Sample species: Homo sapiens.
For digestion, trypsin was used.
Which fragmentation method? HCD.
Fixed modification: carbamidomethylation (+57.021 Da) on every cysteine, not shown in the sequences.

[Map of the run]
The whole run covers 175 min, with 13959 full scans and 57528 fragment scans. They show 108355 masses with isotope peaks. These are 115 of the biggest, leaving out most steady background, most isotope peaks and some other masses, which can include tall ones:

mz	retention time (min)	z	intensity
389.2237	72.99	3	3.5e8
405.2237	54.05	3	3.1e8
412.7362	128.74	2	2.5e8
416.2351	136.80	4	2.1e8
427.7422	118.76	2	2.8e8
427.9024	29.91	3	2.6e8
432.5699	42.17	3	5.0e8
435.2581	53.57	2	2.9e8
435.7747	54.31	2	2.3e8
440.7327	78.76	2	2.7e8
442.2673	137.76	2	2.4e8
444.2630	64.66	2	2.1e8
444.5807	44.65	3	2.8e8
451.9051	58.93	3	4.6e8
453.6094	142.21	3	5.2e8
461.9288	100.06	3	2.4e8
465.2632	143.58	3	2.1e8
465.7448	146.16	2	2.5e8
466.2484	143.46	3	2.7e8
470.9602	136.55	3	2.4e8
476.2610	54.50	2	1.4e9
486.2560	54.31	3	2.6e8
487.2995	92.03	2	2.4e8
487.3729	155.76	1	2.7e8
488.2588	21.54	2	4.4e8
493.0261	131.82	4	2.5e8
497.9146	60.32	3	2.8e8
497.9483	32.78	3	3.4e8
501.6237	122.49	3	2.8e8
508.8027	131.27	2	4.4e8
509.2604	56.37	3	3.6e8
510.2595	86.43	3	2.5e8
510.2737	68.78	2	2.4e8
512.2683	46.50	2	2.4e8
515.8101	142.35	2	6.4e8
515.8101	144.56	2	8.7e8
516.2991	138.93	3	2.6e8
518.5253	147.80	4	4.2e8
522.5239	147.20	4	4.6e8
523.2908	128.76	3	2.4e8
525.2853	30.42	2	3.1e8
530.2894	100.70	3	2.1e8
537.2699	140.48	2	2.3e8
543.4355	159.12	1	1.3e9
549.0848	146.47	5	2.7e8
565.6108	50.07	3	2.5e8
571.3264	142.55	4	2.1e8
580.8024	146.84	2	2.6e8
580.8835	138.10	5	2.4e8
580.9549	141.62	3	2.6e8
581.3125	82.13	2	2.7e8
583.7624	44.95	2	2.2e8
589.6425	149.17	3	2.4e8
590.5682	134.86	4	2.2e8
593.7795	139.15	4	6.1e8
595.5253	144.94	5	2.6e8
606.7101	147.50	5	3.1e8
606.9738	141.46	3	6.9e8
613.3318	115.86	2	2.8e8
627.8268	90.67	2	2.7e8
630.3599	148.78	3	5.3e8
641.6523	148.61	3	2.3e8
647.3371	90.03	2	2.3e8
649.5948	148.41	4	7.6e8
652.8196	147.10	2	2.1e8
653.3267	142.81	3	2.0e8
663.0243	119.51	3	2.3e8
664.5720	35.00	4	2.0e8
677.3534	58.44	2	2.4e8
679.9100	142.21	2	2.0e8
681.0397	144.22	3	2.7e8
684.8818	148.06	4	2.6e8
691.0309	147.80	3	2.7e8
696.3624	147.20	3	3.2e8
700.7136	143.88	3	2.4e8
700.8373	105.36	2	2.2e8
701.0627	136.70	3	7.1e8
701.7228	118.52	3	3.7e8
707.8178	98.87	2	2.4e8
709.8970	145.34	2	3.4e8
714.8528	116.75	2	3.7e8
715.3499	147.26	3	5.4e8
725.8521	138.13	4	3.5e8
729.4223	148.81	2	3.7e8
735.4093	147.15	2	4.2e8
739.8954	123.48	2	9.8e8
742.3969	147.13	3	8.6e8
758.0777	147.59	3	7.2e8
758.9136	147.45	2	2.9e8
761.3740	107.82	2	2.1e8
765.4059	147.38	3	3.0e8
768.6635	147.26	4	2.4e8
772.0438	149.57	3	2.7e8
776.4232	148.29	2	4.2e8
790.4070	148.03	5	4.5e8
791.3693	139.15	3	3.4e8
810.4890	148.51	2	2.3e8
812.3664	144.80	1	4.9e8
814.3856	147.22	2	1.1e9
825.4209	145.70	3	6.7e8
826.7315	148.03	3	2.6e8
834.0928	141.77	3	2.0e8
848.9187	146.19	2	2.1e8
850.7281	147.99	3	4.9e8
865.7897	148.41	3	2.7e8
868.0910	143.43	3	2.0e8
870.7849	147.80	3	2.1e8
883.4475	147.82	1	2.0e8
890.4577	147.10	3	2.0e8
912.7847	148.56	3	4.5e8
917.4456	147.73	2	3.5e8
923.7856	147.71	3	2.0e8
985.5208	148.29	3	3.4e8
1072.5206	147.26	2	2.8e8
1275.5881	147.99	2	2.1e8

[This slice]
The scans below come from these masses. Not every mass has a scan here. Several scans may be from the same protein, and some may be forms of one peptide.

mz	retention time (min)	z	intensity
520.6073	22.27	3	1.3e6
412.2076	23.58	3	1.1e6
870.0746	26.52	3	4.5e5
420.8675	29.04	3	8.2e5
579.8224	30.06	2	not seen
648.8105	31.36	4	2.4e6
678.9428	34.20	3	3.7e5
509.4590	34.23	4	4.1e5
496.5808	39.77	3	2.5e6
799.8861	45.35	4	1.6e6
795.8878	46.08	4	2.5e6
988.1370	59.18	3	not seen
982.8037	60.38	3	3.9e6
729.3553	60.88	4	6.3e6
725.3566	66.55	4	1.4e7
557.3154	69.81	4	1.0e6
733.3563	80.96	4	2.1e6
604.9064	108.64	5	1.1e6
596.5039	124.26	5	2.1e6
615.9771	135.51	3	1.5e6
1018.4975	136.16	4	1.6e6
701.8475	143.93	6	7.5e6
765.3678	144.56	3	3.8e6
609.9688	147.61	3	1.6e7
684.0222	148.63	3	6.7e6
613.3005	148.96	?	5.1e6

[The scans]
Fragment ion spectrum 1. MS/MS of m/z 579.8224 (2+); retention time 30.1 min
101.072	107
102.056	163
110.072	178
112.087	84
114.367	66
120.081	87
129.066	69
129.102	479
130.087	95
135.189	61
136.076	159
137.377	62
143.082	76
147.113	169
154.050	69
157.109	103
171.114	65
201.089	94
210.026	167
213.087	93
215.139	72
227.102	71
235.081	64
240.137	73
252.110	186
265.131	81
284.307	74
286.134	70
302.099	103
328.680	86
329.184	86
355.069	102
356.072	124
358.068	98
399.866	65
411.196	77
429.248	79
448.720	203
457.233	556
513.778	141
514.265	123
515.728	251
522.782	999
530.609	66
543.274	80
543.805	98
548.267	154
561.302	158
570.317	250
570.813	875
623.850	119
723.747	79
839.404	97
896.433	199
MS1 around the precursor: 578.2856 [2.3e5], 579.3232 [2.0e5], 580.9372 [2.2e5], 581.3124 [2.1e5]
Sequence: no peptide assigned

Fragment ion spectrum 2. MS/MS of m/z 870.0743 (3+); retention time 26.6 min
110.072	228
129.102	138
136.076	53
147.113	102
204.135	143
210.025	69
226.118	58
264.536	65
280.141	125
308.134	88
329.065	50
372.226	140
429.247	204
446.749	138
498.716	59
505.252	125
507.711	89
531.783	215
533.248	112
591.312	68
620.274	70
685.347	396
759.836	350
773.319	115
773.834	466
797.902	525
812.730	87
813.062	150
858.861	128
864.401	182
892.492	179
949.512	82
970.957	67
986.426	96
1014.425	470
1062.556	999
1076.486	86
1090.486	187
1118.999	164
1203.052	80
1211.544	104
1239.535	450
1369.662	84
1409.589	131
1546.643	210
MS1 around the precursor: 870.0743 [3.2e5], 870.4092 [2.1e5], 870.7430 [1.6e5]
Sequence: GDRGENGSP[Oxidation]GAPGAP[Oxidation]GHP[Oxidation]GPP[Oxidation]GPVGPAGK (prob. 0.35)
From: Collagen alpha-1(III) chain (COL3A1, P02461), if the peptide is right
Ion assignments:
mz,ion
147.113,y1
204.135,y2
372.226,y4
429.247,y5
892.492,y10
446.749,y10 2+
949.512,y11
1062.556,y12
531.783,y12 2+
1369.662,y15
685.347,y15 2+
797.902,y18 2+
812.730,y27 3+
773.319,b8
1014.425,b11
507.711,b11 2+
1239.535,b14
620.274,b14 2+
1409.589,b16
1546.643,b17
773.834,b17 2+
858.861,b19 2+
1090.486,b24 2+
1118.999,b25 2+
1203.052,b27 2+
129.102,y1-H2O
498.716,b11-H2O 2+
986.426,a11
1211.544,a14
864.401,precursor-NH3 3+
226.118,int GAP
308.134,int P[Oxidation]GH
533.248,int PGAP[Oxidation]GH
110.072,immonium H
813.062,y27 3+ M+1

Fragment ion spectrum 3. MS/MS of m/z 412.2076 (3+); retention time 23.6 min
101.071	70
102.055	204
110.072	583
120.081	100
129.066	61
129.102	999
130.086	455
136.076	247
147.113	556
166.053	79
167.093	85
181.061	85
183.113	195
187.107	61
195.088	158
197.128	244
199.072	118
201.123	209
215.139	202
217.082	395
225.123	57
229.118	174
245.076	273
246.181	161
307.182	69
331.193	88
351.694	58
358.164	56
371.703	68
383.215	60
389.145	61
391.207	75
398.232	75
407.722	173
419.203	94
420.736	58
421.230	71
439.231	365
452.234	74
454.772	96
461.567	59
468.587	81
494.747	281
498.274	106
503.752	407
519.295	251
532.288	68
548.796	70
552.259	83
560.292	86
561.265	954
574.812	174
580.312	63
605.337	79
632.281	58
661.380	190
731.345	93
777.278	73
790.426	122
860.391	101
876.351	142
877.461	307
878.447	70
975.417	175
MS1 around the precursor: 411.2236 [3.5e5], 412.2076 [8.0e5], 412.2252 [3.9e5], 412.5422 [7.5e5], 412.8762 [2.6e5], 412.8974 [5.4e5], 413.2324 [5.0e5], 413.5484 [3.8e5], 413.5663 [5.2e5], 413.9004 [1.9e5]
Sequence: LDESECRVVK (prob. 0.99)
From: Serine/threonine-protein kinase DCLK1 (DCLK1, O15075)
Ion assignments:
mz,ion
147.113,y1
246.181,y2
661.380,y5
331.193,y5 2+
790.426,y6
877.461,y7
439.231,y7 2+
503.752,y8 2+
561.265,y9 2+
229.118,b2
358.164,b3
129.102,y1-H2O
130.086,y1-NH3
494.747,y8-H2O 2+
552.259,y9-H2O 2+
201.123,a2
102.055,immonium E

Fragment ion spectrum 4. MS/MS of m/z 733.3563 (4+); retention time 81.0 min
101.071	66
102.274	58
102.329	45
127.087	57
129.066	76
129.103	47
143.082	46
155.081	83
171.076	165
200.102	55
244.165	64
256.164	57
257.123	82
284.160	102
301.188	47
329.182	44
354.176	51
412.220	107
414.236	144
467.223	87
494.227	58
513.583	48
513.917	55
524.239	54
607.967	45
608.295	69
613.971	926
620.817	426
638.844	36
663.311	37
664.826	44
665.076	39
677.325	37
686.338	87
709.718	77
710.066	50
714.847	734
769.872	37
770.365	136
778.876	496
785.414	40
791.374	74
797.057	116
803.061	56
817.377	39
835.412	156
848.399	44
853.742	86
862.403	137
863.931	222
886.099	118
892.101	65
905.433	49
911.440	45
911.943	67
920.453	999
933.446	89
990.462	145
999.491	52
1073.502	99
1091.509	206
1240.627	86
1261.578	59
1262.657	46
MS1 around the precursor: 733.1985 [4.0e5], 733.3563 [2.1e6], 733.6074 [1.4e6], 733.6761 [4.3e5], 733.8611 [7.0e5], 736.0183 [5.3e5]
Sequence: GAAGPP[Oxidation]GPP[Oxidation]GAAGTP[Oxidation]GLQGMP[Oxidation]GERGGLGSP[Oxidation]GPK (prob. 0.65)
From: Collagen alpha-1(III) chain (COL3A1, P02461), if the peptide is right
Ion assignments:
mz,ion
244.165,y2
301.188,y3
414.236,y4
785.414,y9
1240.627,y13
620.817,y13 2+
686.338,y14 2+
714.847,y15 2+
778.876,y16 2+
835.412,y17 2+
863.931,y18 2+
920.453,y19 2+
613.971,y19 3+
999.491,y21 2+
803.061,y26 3+
892.101,y29 3+
129.066,b2
200.102,b3
257.123,b4
354.176,b5
467.223,b6
791.374,b10
862.403,b11
933.446,b12
990.462,b13
1091.509,b14
1261.578,b16
1073.502,b24 2+
129.103,y1-H2O
284.160,y3-NH3
769.872,y16-H2O 2+
770.365,y16-NH3 2+
911.440,y19-H2O 2+
911.943,y19-NH3 2+
101.071,a2
127.087,int GP-CO
143.082,int AA
155.081,int GP
171.076,int P[Oxidation]G
412.220,int P[Oxidation]GLQ

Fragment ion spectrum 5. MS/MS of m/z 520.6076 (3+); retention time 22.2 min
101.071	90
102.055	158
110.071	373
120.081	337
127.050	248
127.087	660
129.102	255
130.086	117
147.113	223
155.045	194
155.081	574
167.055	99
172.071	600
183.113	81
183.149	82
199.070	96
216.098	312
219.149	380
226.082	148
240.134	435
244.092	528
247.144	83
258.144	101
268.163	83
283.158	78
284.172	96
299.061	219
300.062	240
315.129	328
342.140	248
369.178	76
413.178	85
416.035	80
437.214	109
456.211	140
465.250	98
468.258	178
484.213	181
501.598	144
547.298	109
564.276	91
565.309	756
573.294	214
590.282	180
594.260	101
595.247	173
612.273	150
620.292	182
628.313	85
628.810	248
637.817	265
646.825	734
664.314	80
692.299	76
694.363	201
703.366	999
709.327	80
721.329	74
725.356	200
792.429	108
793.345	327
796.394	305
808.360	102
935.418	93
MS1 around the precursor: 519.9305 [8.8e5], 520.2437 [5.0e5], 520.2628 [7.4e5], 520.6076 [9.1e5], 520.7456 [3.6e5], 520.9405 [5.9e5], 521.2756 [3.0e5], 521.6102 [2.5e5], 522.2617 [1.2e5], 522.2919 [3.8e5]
Sequence: GPLLRSQSTSEQEK (prob. 0.99)
From: Breakpoint cluster region protein (BCR, P11274)
Ion assignments:
mz,ion
147.113,y1
620.292,y5
721.329,y6
808.360,y7
590.282,y10 2+
646.825,y11 2+
703.366,y12 2+
501.598,y13 3+
155.081,b2
268.163,b3
129.102,y1-H2O
130.086,y1-NH3
258.144,y2-H2O
637.817,y11-H2O 2+
694.363,y12-H2O 2+
127.087,a2
101.071,immonium Q
102.055,immonium E

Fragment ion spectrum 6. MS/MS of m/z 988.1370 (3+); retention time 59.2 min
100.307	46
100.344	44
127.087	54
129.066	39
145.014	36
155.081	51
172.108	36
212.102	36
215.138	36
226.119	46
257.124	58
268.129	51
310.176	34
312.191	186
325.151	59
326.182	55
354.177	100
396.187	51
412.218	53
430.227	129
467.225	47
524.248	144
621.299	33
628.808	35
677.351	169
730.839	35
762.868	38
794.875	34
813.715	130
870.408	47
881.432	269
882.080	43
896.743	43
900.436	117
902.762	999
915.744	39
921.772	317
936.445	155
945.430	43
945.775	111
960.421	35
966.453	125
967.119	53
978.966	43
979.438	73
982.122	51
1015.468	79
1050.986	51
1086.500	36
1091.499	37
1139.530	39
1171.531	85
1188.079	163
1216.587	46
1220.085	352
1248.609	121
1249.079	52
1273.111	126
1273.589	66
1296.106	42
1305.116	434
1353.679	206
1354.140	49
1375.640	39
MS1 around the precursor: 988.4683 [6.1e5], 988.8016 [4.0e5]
Sequence: GAAGPP[Oxidation]GPP[Oxidation]GAAGTP[Oxidation]GLQGM[Oxidation]P[Oxidation]GERGGLGSP[Oxidation]GP[Oxidation]K (prob. 0.40)
From: Collagen alpha-1(III) chain (COL3A1, P02461), if the peptide is right
Ion assignments:
mz,ion
430.227,y4
628.808,y13 2+
730.839,y15 2+
794.875,y16 2+
936.445,y19 2+
1015.468,y21 2+
1050.986,y22 2+
1086.500,y23 2+
1220.085,y26 2+
1248.609,y27 2+
1305.116,y28 2+
921.772,y30 3+
129.066,b2
257.124,b4
354.177,b5
467.225,b6
524.248,b7
621.299,b8
1091.499,b14
412.218,y4-H2O
762.868,y16-CH4SO 2+
1188.079,y26-CH4SO 2+
1216.587,y27-CH4SO 2+
1273.111,y28-CH4SO 2+
1296.106,y28-H2O 2+
172.108,a3
326.182,a5
982.122,precursor-H2O 3+
226.119,int AGP
268.129,int GPP[Oxidation]
325.151,int GPP[Oxidation]G

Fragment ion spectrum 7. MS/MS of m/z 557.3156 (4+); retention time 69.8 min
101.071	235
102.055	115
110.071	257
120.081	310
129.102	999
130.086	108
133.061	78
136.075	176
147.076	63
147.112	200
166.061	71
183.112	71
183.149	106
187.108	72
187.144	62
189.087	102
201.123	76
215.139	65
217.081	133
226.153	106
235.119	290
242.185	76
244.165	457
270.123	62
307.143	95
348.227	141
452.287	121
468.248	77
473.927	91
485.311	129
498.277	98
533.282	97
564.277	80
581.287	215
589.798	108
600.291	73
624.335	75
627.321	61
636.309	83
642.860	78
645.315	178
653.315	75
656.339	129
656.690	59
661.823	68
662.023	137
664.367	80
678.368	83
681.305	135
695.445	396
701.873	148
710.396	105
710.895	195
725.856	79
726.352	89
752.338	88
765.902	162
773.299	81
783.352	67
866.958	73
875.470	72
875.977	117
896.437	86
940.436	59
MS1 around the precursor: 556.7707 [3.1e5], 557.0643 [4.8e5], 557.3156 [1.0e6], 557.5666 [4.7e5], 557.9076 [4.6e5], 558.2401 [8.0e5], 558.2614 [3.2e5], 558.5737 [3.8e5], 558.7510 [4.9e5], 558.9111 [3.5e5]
Sequence: LKPHSLEPRSQEQPLLQPK as its M+1 isotope (prob. 0.90)
From: RING finger protein unkempt homolog (UNK, Q9C0B0)
Ion assignments:
mz,ion
147.112,y1
244.165,y2
485.311,y4
695.445,y6
348.227,y6 2+
710.895,y12 2+
875.470,y15 2+
662.023,y17 3+
242.185,b2
701.873,b12 2+
468.248,b12 3+
765.902,b13 2+
129.102,y1-H2O
130.086,y1-NH3
226.153,y2-H2O
866.958,y15-NH3 2+
452.287,int QPLL
564.277,int PHSLE
726.352,int PRSQEQ
101.071,immonium Q
102.055,immonium E
110.071,immonium H
875.977,y15 2+ M+1

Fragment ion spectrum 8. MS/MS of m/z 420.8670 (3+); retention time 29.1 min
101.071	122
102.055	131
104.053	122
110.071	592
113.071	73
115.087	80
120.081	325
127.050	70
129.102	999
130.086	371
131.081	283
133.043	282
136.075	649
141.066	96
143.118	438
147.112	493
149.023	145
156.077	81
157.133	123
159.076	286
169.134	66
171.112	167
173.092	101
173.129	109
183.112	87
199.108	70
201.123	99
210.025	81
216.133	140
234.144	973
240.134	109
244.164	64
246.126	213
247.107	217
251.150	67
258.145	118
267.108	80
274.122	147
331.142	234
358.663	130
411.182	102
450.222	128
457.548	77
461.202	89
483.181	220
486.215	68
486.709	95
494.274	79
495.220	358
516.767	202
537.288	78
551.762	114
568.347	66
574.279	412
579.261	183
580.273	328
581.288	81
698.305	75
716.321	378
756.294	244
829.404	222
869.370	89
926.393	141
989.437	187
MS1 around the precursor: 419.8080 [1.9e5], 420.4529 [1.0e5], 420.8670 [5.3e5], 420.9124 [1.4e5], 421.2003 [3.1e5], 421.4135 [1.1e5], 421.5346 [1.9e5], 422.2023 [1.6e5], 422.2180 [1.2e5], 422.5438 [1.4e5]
Sequence: TGICIHETDSK (prob. 0.99)
From: RING finger protein unkempt homolog (UNK, Q9C0B0)
Ion assignments:
mz,ion
147.112,y1
234.144,y2
450.222,y4
579.261,y5
716.321,y6
358.663,y6 2+
829.404,y7
989.437,y8
495.220,y8 2+
551.762,y9 2+
580.273,y10 2+
159.076,b2
129.102,y1-H2O
130.086,y1-NH3
216.133,y2-H2O
698.305,y6-H2O
486.215,y8-H2O 2+
486.709,y8-NH3 2+
141.066,b2-H2O
131.081,a2
244.164,a3
143.118,int GI-CO
171.112,int GI
246.126,int IC-CO
251.150,int IH
267.108,int HE
274.122,int IC
331.142,int GIC
411.182,int CIH
483.181,int HETD
102.055,immonium E
110.071,immonium H
133.043,immonium C(cam)

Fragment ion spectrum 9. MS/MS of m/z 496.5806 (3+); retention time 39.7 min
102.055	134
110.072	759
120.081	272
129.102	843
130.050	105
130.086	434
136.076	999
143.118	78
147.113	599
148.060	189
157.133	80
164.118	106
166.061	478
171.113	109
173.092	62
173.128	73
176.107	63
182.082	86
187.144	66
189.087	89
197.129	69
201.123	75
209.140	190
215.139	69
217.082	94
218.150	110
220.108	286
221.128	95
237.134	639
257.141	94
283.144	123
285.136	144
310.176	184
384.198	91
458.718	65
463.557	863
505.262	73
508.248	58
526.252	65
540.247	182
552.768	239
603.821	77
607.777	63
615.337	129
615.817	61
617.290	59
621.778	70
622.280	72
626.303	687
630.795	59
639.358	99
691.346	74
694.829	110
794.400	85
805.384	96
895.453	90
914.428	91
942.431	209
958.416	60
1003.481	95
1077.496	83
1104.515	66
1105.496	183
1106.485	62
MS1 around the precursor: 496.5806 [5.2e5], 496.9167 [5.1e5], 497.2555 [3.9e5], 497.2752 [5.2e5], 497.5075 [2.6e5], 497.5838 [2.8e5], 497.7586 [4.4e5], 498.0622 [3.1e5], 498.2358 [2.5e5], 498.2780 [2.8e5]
Sequence: VHFTAERSSYYK (prob. 0.99)
From: Staphylococcal nuclease domain-containing protein 1 (SND1, Q7KZF4)
Ion assignments:
mz,ion
147.113,y1
310.176,y2
1003.481,y8
1104.515,y9
552.768,y9 2+
626.303,y10 2+
694.829,y11 2+
463.557,y11 3+
237.134,b2
384.198,b3
508.248,b9 2+
129.102,y1-H2O
130.086,y1-NH3
914.428,y7-H2O
617.290,y10-H2O 2+
209.140,a2
173.092,int TA
257.141,int HF-CO
285.136,int HF
102.055,immonium E
110.072,immonium H
120.081,immonium F
136.076,immonium Y

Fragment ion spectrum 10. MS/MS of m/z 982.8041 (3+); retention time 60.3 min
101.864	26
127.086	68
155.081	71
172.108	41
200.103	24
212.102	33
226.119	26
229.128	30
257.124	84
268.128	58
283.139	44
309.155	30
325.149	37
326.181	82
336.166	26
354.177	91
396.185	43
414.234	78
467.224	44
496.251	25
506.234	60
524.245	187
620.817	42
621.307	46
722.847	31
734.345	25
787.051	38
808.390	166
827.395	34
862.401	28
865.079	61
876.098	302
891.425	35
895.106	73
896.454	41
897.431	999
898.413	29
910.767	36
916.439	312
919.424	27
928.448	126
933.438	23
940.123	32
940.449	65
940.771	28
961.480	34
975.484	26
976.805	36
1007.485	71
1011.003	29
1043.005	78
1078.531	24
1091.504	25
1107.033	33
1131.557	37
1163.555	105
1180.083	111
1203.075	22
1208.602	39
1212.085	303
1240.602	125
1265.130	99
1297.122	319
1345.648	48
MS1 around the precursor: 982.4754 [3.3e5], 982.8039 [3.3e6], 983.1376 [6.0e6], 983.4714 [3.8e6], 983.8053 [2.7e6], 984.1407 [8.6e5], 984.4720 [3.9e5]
Sequence: GAAGPP[Oxidation]GPP[Oxidation]GAAGTP[Oxidation]GLQGM[Oxidation]P[Oxidation]GERGGLGSP[Oxidation]GPK (prob. 0.35)
From: Collagen alpha-1(III) chain (COL3A1, P02461), if the peptide is right
Ion assignments:
mz,ion
414.234,y4
620.817,y13 2+
722.847,y15 2+
928.448,y19 2+
1007.485,y21 2+
1043.005,y22 2+
1078.531,y23 2+
1107.033,y24 2+
1163.555,y25 2+
1212.085,y26 2+
1240.602,y27 2+
1297.122,y28 2+
1345.648,y29 2+
916.439,y30 3+
940.123,y31 3+
200.103,b3
257.124,b4
354.177,b5
467.224,b6
524.245,b7
734.345,b9
862.401,b11
933.438,b12
1091.504,b14
896.454,y19-CH4SO 2+
975.484,y21-CH4SO 2+
1011.003,y22-CH4SO 2+
1131.557,y25-CH4SO 2+
1180.083,y26-CH4SO 2+
1203.075,y26-H2O 2+
1208.602,y27-CH4SO 2+
336.166,b5-H2O
506.234,b7-H2O
172.108,a3
229.128,a4
326.181,a5
496.251,a7
976.805,precursor-H2O 3+
226.119,int AGP
268.128,int GPP[Oxidation]
325.149,int GPP[Oxidation]G
940.449,y31 3+ M+1

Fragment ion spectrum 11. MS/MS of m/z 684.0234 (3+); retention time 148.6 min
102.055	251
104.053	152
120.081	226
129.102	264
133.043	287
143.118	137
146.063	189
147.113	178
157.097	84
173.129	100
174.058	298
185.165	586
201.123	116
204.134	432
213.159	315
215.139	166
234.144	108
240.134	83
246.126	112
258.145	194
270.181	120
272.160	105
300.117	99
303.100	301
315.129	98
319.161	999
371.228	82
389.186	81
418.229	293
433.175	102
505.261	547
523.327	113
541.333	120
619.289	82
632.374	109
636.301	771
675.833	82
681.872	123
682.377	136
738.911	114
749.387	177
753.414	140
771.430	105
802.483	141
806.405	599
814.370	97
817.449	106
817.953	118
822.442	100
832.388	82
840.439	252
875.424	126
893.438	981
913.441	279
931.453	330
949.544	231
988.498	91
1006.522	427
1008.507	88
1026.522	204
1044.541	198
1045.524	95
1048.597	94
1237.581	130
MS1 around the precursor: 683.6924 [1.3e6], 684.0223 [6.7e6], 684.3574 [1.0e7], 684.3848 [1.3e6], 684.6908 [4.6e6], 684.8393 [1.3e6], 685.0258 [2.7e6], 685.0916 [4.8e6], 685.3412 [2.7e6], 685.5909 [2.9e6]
Sequence: VGLTSEILNSFEHEFLSK (prob. 0.75)
From: DNA polymerase alpha subunit B (POLA2, Q14181), if the peptide is right
Ion assignments:
mz,ion
147.113,y1
234.144,y2
1237.581,y10
619.289,y10 2+
675.833,y11 2+
157.097,b2
270.181,b3
371.228,b4
682.377,b7-H2O
129.102,a2
102.055,immonium E
120.081,immonium F

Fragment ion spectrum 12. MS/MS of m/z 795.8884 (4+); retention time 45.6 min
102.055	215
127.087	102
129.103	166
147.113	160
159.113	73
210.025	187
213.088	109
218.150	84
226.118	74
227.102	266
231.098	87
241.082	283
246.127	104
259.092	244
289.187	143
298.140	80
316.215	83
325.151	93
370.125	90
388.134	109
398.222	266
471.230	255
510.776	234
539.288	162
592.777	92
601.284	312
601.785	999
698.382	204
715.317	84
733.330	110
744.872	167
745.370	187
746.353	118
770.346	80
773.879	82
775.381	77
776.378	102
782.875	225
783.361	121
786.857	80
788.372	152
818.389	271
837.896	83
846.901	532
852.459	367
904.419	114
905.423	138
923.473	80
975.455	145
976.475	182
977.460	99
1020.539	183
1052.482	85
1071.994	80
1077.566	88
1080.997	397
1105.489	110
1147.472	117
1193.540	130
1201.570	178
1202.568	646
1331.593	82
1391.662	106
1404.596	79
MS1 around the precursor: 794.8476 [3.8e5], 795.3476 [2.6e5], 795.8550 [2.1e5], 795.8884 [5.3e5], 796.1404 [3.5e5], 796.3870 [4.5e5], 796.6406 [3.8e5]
Sequence: GERGAP[Oxidation]GEKGEGGPP[Oxidation]GVAGPP[Oxidation]GGSGPAGPP[Oxidation]GPQGVK (prob. 0.30)
From: Collagen alpha-1(III) chain (COL3A1, P02461), if the peptide is right
Ion assignments:
mz,ion
147.113,y1
698.382,y7
398.222,y8 2+
852.459,y9
1020.539,y11
510.776,y11 2+
1077.566,y12
539.288,y12 2+
744.872,y17 2+
471.230,b5
770.346,b8
733.330,b16 2+
782.875,b17 2+
818.389,b18 2+
846.901,b19 2+
1052.482,b24 2+
1080.997,b25 2+
1193.540,b28 2+
129.103,y1-H2O
837.896,b19-H2O 2+
1071.994,b25-H2O 2+
226.118,int AGP
325.151,int GGPP[Oxidation]
102.055,immonium E
745.370,y17 2+ M+1

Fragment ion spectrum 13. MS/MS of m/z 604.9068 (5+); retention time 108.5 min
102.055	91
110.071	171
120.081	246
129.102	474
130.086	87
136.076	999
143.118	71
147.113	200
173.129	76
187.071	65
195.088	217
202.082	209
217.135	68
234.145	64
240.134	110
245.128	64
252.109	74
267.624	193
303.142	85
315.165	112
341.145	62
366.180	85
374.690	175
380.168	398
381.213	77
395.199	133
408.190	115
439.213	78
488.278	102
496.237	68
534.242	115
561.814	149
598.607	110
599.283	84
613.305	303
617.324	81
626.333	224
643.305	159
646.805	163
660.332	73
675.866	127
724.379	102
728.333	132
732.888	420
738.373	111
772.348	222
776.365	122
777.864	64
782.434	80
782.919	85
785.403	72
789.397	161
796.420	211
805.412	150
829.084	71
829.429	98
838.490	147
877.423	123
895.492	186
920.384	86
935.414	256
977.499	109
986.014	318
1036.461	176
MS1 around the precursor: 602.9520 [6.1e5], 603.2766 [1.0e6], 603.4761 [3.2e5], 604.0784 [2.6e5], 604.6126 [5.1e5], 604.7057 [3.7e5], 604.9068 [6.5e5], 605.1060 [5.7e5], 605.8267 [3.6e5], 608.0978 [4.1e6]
Sequence: GHGQPGADAEKPFYVNVEFHHERGLVK as its M+2 isotope (prob. 0.99)
From: Breakpoint cluster region protein (BCR, P11274)
Ion assignments:
mz,ion
147.113,y1
838.490,y7
488.278,y8 2+
561.814,y9 2+
626.333,y10 2+
675.866,y11 2+
732.888,y12 2+
986.014,y16 2+
805.412,y20 3+
829.084,y21 3+
195.088,b2
252.109,b3
380.168,b4
534.242,b6
267.624,b6 2+
303.142,b7 2+
920.384,b10
646.805,b13 2+
728.333,b14 2+
777.864,b15 2+
129.102,y1-H2O
130.086,y1-NH3
617.324,y10-H2O 2+
724.379,y12-NH3 2+
977.499,y16-NH3 2+
187.071,int AD
217.135,int PF-CO
245.128,int PF
341.145,int PGAD
408.190,int PFY
102.055,immonium E
110.071,immonium H
120.081,immonium F
136.076,immonium Y

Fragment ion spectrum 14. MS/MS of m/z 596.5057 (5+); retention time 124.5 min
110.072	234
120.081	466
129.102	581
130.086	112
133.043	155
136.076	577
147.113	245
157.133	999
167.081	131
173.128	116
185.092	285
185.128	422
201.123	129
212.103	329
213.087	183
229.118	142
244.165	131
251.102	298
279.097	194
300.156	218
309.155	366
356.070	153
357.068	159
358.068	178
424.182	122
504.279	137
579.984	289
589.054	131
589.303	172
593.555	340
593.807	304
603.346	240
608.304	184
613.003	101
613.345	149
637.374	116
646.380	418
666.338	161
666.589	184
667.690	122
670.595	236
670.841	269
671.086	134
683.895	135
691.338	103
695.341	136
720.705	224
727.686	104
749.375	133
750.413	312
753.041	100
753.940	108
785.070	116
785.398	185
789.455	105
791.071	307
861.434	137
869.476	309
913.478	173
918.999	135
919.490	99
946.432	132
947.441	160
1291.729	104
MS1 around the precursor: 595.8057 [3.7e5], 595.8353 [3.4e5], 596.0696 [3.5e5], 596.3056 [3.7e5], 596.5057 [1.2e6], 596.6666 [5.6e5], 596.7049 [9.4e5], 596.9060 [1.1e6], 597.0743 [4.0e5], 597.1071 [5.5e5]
Sequence: ALDPPNPNCYVCASKPEVTVRLNVHK (prob. 0.90)
From: SUMO-activating enzyme subunit 2 (UBA2, Q9UBT2)
Ion assignments:
mz,ion
147.113,y1
646.380,y11 2+
753.940,y13 2+
789.455,y14 2+
869.476,y15 2+
579.984,y15 3+
918.999,y16 2+
613.003,y16 3+
720.705,y18 3+
791.071,y20 3+
861.434,y22 3+
185.128,b2
300.156,b3
608.304,b6
129.102,y1-H2O
130.086,y1-NH3
637.374,y11-H2O 2+
157.133,a2
309.155,int PPN
424.182,int DPPN
110.072,immonium H
133.043,immonium C(cam)
136.076,immonium Y

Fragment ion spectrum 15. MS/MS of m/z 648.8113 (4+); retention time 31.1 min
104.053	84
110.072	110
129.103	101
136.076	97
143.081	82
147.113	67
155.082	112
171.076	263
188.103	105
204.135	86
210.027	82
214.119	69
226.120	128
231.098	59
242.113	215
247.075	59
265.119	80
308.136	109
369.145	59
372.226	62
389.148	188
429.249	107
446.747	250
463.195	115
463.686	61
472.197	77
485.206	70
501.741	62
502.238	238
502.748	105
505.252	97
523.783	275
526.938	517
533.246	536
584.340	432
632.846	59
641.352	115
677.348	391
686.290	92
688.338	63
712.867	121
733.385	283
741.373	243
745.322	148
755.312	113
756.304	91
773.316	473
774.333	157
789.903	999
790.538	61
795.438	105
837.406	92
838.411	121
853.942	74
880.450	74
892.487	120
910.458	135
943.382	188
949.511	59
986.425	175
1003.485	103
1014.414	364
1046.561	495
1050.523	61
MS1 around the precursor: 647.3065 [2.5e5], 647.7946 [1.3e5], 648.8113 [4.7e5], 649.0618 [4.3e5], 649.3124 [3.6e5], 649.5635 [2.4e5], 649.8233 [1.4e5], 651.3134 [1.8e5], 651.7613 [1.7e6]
Sequence: GDRGENGSP[Oxidation]GAPGAP[Oxidation]GHPGPP[Oxidation]GPVGPAGK (prob. 0.60) or GDRGENGSP[Oxidation]GAPGAP[Oxidation]GHPGPPGP[Oxidation]VGPAGK (prob. 0.15)
The doubt is over which residue is modified.
From: Collagen alpha-1(III) chain (COL3A1, P02461), if the peptide is right
Ion assignments (best match):
mz,ion
147.113,y1
204.135,y2
372.226,y4
429.249,y5
795.438,y9
892.487,y10
446.747,y10 2+
949.511,y11
1046.561,y12
523.783,y12 2+
677.348,y15 2+
712.867,y16 2+
741.373,y17 2+
789.903,y18 2+
526.938,y18 3+
853.942,y20 2+
910.458,y21 2+
686.290,b7
773.316,b8
943.382,b10
472.197,b10 2+
1014.414,b11
129.103,y1-H2O
755.312,b8-H2O
463.195,b10-H2O 2+
463.686,b10-NH3 2+
745.322,a8
986.425,a11
143.081,int P[Oxidation]G-CO
155.082,int PG
171.076,int P[Oxidation]G
226.120,int GAP
242.113,int P[Oxidation]GA
308.136,int P[Oxidation]GH
533.246,int PGAP[Oxidation]GH
110.072,immonium H

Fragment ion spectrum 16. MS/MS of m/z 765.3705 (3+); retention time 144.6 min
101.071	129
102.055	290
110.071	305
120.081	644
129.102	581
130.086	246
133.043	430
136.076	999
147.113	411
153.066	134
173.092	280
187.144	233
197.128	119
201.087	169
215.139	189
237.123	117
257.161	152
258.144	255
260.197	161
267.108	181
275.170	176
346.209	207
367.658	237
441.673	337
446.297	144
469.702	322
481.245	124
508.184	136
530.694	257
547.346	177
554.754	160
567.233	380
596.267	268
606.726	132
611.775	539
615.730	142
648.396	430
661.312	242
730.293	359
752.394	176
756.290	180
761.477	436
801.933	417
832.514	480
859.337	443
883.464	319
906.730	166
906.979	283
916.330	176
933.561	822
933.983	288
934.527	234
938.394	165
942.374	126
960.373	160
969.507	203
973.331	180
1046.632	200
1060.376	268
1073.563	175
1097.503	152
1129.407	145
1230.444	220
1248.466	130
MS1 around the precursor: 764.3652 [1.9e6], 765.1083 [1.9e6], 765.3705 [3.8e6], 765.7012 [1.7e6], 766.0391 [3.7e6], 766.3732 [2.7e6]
Sequence: HETLDCCGSSTLTALTTSVLK (prob. 0.99)
From: CD81 antigen (CD81, P60033)
Ion assignments:
mz,ion
147.113,y1
260.197,y2
446.297,y4
547.346,y5
648.396,y6
761.477,y7
832.514,y8
933.561,y9
1046.632,y10
267.108,b2
481.245,b4
596.267,b5
756.290,b6
916.330,b7
1060.376,b9
530.694,b9 2+
1248.466,b11
129.102,y1-H2O
130.086,y1-NH3
215.139,y4-NH3 2+
1129.407,b10-H2O
1230.444,b11-H2O
615.730,b11-H2O 2+
102.055,immonium E
110.071,immonium H
133.043,immonium C(cam)

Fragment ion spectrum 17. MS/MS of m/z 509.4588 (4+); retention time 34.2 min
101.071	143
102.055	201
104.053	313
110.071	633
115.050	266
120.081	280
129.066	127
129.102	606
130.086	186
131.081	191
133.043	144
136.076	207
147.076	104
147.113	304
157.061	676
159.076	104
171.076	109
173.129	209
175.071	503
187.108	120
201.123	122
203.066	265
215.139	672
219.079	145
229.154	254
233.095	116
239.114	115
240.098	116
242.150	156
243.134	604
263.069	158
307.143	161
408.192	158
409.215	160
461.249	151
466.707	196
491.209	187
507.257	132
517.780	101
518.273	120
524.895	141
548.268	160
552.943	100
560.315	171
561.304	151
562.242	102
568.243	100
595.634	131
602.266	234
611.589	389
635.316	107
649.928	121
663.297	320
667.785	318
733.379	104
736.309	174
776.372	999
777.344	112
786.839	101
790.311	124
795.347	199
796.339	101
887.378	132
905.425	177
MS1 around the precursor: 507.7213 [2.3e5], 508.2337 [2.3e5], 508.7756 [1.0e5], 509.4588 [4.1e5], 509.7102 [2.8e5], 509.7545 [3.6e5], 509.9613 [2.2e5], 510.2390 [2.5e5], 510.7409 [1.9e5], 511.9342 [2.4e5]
Sequence: SDMETHMAAEHCQVTCK (prob. 0.99)
From: TRAF-type zinc finger domain-containing protein 1 (TRAFD1, O14545)
Ion assignments:
mz,ion
147.113,y1
307.143,y2
408.192,y3
507.257,y4
635.316,y5
795.347,y6
466.707,y7 2+
602.266,y10 2+
667.785,y11 2+
736.309,y12 2+
491.209,y12 3+
786.839,y13 2+
524.895,y13 3+
611.589,y15 3+
649.928,y16 3+
203.066,b2
129.102,y1-H2O
130.086,y1-NH3
777.344,y6-H2O
175.071,a2
101.071,immonium Q
102.055,immonium E
104.053,immonium M
110.071,immonium H
133.043,immonium C(cam)

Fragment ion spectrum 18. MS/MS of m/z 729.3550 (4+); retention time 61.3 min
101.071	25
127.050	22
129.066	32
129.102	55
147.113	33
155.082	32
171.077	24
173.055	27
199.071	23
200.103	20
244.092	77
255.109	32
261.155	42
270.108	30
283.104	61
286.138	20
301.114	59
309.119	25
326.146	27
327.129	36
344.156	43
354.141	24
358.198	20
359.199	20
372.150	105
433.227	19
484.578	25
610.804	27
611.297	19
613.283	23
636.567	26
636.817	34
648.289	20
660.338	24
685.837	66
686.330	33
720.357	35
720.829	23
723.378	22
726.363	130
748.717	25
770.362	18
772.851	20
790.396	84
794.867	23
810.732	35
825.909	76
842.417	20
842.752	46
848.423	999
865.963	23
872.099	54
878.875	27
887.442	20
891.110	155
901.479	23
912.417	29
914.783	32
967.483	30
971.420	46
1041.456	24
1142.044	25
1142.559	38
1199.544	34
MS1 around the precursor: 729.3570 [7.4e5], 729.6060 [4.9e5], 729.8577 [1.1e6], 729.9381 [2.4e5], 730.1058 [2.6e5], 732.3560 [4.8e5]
Sequence: GDAGAP[Oxidation]GERGPP[Oxidation]GLAGAP[Oxidation]GLRGGAGPP[Oxidation]GP[Oxidation]EGGK (prob. 0.15) or GDAGAP[Oxidation]GERGPP[Oxidation]GLAGAP[Oxidation]GLRGGAGP[Oxidation]P[Oxidation]GPEGGK (prob. 0.15)
The doubt is over which residue is modified.
From: Collagen alpha-1(III) chain (COL3A1, P02461), if the peptide is right
Ion assignments (best match):
mz,ion
147.113,y1
261.155,y3
770.362,y8
726.363,y16 2+
484.578,y16 3+
790.396,y18 2+
825.909,y19 2+
967.483,y22 2+
748.717,y25 3+
810.732,y27 3+
848.423,y28 3+
872.099,y29 3+
891.110,y30 3+
914.783,y31 3+
173.055,b2
244.092,b3
301.114,b4
372.150,b5
842.417,b29 3+
129.102,y1-H2O
283.104,b4-H2O
354.141,b5-H2O
344.156,a5
101.071,int AG-CO
129.066,int AG
155.082,int GP
171.077,int P[Oxidation]G
200.103,int AGA
842.752,b29 3+ M+1

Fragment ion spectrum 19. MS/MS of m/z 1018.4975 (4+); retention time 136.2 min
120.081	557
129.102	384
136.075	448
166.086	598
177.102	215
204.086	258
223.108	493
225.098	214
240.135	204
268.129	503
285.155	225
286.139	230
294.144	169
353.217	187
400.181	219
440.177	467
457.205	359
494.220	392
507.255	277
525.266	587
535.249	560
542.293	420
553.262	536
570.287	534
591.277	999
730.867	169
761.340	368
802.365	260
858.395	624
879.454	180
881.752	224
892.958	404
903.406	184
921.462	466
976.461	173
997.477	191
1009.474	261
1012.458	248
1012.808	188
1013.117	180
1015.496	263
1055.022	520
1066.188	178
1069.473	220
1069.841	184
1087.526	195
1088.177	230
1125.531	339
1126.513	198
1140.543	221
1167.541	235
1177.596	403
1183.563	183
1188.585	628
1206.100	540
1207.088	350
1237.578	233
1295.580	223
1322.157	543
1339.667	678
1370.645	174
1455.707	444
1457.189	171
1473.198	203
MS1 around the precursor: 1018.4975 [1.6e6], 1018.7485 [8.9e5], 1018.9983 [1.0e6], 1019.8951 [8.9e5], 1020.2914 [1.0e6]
Sequence: no peptide assigned

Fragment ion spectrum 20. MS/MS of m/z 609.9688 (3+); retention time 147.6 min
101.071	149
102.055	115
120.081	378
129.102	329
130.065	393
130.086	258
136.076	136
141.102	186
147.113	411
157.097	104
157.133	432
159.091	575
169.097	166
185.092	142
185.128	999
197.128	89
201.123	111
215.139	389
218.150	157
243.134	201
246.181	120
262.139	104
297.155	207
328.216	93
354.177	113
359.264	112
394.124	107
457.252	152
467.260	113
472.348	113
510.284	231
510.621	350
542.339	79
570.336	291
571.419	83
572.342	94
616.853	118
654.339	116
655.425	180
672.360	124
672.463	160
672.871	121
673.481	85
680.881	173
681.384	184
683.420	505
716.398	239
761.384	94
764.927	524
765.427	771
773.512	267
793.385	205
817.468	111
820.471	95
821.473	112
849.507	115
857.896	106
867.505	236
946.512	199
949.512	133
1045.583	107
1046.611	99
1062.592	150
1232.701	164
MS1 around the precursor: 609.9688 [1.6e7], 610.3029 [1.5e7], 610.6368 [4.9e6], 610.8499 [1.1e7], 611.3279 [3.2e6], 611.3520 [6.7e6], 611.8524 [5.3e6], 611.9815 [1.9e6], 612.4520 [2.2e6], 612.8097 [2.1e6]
Sequence: IEYDDFVECLLRQK (prob. 0.99)
From: NADH dehydrogenase [ubiquinone] iron-sulfur protein 5 (NDUFS5, O43920)
Ion assignments:
mz,ion
147.113,y1
817.468,y6
946.512,y7
1045.583,y8
654.339,y10 2+
793.385,y12 2+
243.134,b2
129.102,y1-H2O
130.086,y1-NH3
215.139,a2
101.071,immonium Q
102.055,immonium E
120.081,immonium F
136.076,immonium Y

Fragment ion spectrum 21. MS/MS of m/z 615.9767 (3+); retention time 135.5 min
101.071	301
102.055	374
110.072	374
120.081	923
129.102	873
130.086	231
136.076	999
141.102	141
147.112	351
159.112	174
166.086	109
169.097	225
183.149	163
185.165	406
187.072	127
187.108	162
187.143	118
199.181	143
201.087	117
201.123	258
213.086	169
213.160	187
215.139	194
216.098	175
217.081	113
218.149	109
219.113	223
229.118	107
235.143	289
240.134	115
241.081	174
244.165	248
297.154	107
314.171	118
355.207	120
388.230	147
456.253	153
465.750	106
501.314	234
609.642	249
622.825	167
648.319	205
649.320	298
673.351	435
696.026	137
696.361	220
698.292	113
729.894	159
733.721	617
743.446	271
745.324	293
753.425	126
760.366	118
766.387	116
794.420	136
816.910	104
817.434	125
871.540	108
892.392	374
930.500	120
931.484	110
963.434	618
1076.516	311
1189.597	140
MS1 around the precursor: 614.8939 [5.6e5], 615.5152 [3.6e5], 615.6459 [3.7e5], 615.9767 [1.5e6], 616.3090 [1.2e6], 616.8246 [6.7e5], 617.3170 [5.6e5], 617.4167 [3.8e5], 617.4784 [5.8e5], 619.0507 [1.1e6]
Sequence: VSQAAAELLAFCETHAK (prob. 0.99)
From: Guanine nucleotide-binding protein G(I)/G(S)/G(O) subunit gamma-8 (GNG8, Q9UK08)
Ion assignments:
mz,ion
147.112,y1
218.149,y2
355.207,y3
456.253,y4
745.324,y6
892.392,y7
963.434,y8
1076.516,y9
1189.597,y10
766.387,y14 2+
187.108,b2
129.102,y1-H2O
130.086,y1-NH3
201.123,y2-NH3
169.097,b2-H2O
297.154,b3-H2O
159.112,a2
314.171,int AEL
101.071,immonium Q
102.055,immonium E
110.072,immonium H
120.081,immonium F

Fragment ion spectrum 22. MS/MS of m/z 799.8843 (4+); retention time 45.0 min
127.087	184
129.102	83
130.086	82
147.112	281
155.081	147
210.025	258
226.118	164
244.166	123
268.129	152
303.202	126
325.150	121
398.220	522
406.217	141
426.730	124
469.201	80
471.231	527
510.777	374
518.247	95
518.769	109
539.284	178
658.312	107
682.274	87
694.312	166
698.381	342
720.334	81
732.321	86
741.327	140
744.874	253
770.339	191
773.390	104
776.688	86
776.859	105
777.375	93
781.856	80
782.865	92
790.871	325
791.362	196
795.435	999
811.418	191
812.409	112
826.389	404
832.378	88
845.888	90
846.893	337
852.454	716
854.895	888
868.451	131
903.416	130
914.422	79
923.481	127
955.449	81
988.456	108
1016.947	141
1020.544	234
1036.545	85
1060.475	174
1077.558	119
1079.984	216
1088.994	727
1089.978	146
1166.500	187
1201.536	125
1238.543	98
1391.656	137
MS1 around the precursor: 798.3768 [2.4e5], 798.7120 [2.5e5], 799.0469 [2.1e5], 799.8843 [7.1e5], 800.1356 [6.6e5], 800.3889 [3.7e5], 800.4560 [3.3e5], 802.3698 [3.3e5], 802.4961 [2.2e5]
Sequence: GERGAP[Oxidation]GEKGEGGP[Oxidation]P[Oxidation]GVAGPP[Oxidation]GGSGPAGPP[Oxidation]GPQGVK (prob. 0.35)
From: Collagen alpha-1(III) chain (COL3A1, P02461), if the peptide is right
Ion assignments:
mz,ion
147.112,y1
303.202,y3
698.381,y7
795.435,y8
398.220,y8 2+
852.454,y9
426.730,y9 2+
923.481,y10
1020.544,y11
510.777,y11 2+
1077.558,y12
539.284,y12 2+
744.874,y17 2+
773.390,y18 2+
471.231,b5
770.339,b8
955.449,b10
741.327,b16 2+
790.871,b17 2+
826.389,b18 2+
854.895,b19 2+
903.416,b20 2+
988.456,b22 2+
1060.475,b24 2+
1088.994,b25 2+
1201.536,b28 2+
129.102,y1-H2O
130.086,y1-NH3
732.321,b16-H2O 2+
781.856,b17-H2O 2+
845.888,b19-H2O 2+
1079.984,b25-H2O 2+
127.087,int GP-CO
155.081,int GP
226.118,int PQ
268.129,int GPP[Oxidation]
325.150,int GPP[Oxidation]G
469.201,int PP[Oxidation]GGSG

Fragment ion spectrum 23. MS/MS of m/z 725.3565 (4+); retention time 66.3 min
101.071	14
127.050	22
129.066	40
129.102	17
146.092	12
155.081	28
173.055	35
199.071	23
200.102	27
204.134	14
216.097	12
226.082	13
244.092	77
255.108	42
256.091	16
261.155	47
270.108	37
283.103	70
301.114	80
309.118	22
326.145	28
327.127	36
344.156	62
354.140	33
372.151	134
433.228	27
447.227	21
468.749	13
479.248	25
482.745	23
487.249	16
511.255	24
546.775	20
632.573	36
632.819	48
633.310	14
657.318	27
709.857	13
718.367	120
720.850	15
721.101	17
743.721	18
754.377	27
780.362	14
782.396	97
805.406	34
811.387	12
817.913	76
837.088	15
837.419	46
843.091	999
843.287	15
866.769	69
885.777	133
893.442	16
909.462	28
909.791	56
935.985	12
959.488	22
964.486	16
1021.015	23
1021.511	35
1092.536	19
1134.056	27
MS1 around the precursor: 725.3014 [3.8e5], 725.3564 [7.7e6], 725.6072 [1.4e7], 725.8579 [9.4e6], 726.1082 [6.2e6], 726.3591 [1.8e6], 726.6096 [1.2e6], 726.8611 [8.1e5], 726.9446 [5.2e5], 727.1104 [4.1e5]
Sequence: GDAGAP[Oxidation]GERGPP[Oxidation]GLAGAP[Oxidation]GLRGGAGPP[Oxidation]GPEGGK (prob. 0.65)
From: Collagen alpha-1(III) chain (COL3A1, P02461), if the peptide is right
Ion assignments:
mz,ion
204.134,y2
261.155,y3
487.249,y5
657.318,y7
754.377,y8
811.387,y9
718.367,y16 2+
479.248,y16 3+
782.396,y18 2+
817.913,y19 2+
959.488,y22 2+
805.406,y27 3+
843.091,y28 3+
866.769,y29 3+
885.777,y30 3+
909.462,y31 3+
173.055,b2
244.092,b3
301.114,b4
372.151,b5
129.102,y1-H2O
709.857,y16-NH3 2+
226.082,b3-H2O
283.103,b4-H2O
354.140,b5-H2O
780.362,b18-NH3 2+
216.097,a3
344.156,a5
720.850,precursor-H2O 4+
721.101,precursor-NH3 4+
101.071,int AG-CO
129.066,int AG
155.081,int GP
200.102,int AGA
909.791,y31 3+ M+1

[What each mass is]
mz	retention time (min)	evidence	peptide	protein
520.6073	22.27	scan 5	GPLLRSQSTSEQEK	BCR
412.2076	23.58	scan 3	LDESECRVVK	DCLK1
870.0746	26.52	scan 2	GDRGENGSP[Oxidation]GAPGAP[Oxidation]GHP[Oxidation]GPP[Oxidation]GPVGPAGK (only a guess)	COL3A1, if the peptide is right
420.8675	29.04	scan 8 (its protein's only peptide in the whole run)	TGICIHETDSK	UNK (rests on one peptide)
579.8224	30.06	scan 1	not assigned	-
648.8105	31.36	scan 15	GDRGENGSP[Oxidation]GAPGAP[Oxidation]GHPGPP[Oxidation]GPVGPAGK (uncertain)	COL3A1, if the peptide is right
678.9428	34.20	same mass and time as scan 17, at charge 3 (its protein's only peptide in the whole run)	SDMETHMAAEHCQVTCK	TRAFD1 (rests on one peptide)
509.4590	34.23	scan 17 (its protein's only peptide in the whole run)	SDMETHMAAEHCQVTCK	TRAFD1 (rests on one peptide)
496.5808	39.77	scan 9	VHFTAERSSYYK	SND1
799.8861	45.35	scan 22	GERGAP[Oxidation]GEKGEGGP[Oxidation]P[Oxidation]GVAGPP[Oxidation]GGSGPAGPP[Oxidation]GPQGVK (only a guess)	COL3A1, if the peptide is right
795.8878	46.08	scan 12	GERGAP[Oxidation]GEKGEGGPP[Oxidation]GVAGPP[Oxidation]GGSGPAGPP[Oxidation]GPQGVK (only a guess)	COL3A1, if the peptide is right
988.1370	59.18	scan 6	GAAGPP[Oxidation]GPP[Oxidation]GAAGTP[Oxidation]GLQGM[Oxidation]P[Oxidation]GERGGLGSP[Oxidation]GP[Oxidation]K (only a guess)	COL3A1, if the peptide is right
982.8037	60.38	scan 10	GAAGPP[Oxidation]GPP[Oxidation]GAAGTP[Oxidation]GLQGM[Oxidation]P[Oxidation]GERGGLGSP[Oxidation]GPK (only a guess)	COL3A1, if the peptide is right
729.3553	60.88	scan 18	GDAGAP[Oxidation]GERGPP[Oxidation]GLAGAP[Oxidation]GLRGGAGPP[Oxidation]GP[Oxidation]EGGK (only a guess)	COL3A1, if the peptide is right
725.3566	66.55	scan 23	GDAGAP[Oxidation]GERGPP[Oxidation]GLAGAP[Oxidation]GLRGGAGPP[Oxidation]GPEGGK (uncertain)	COL3A1, if the peptide is right
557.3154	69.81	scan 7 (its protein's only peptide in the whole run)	LKPHSLEPRSQEQPLLQPK as its M+1 isotope	UNK (rests on one peptide)
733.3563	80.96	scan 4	GAAGPP[Oxidation]GPP[Oxidation]GAAGTP[Oxidation]GLQGMP[Oxidation]GERGGLGSP[Oxidation]GPK (uncertain)	COL3A1, if the peptide is right
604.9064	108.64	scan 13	GHGQPGADAEKPFYVNVEFHHERGLVK as its M+2 isotope	BCR
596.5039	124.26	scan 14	ALDPPNPNCYVCASKPEVTVRLNVHK	UBA2
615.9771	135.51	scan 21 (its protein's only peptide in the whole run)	VSQAAAELLAFCETHAK	GNG8 (rests on one peptide)
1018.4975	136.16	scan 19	not assigned	-
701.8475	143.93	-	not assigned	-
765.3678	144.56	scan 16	HETLDCCGSSTLTALTTSVLK	CD81
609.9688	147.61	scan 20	IEYDDFVECLLRQK	NDUFS5
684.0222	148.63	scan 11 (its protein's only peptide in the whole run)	VGLTSEILNSFEHEFLSK (uncertain)	POLA2, if the peptide is right (rests on one peptide)
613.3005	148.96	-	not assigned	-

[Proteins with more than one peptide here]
- Scans 5 and 13: 2 peptides of Breakpoint cluster region protein (BCR, P11274). These scans cover residues 164-190 and 294-307 of its 1271 residues.
- Scans 7 and 8: 2 peptides of RING finger protein unkempt homolog (UNK, Q9C0B0). These scans cover residues 127-137 and 438-456 of its 810 residues.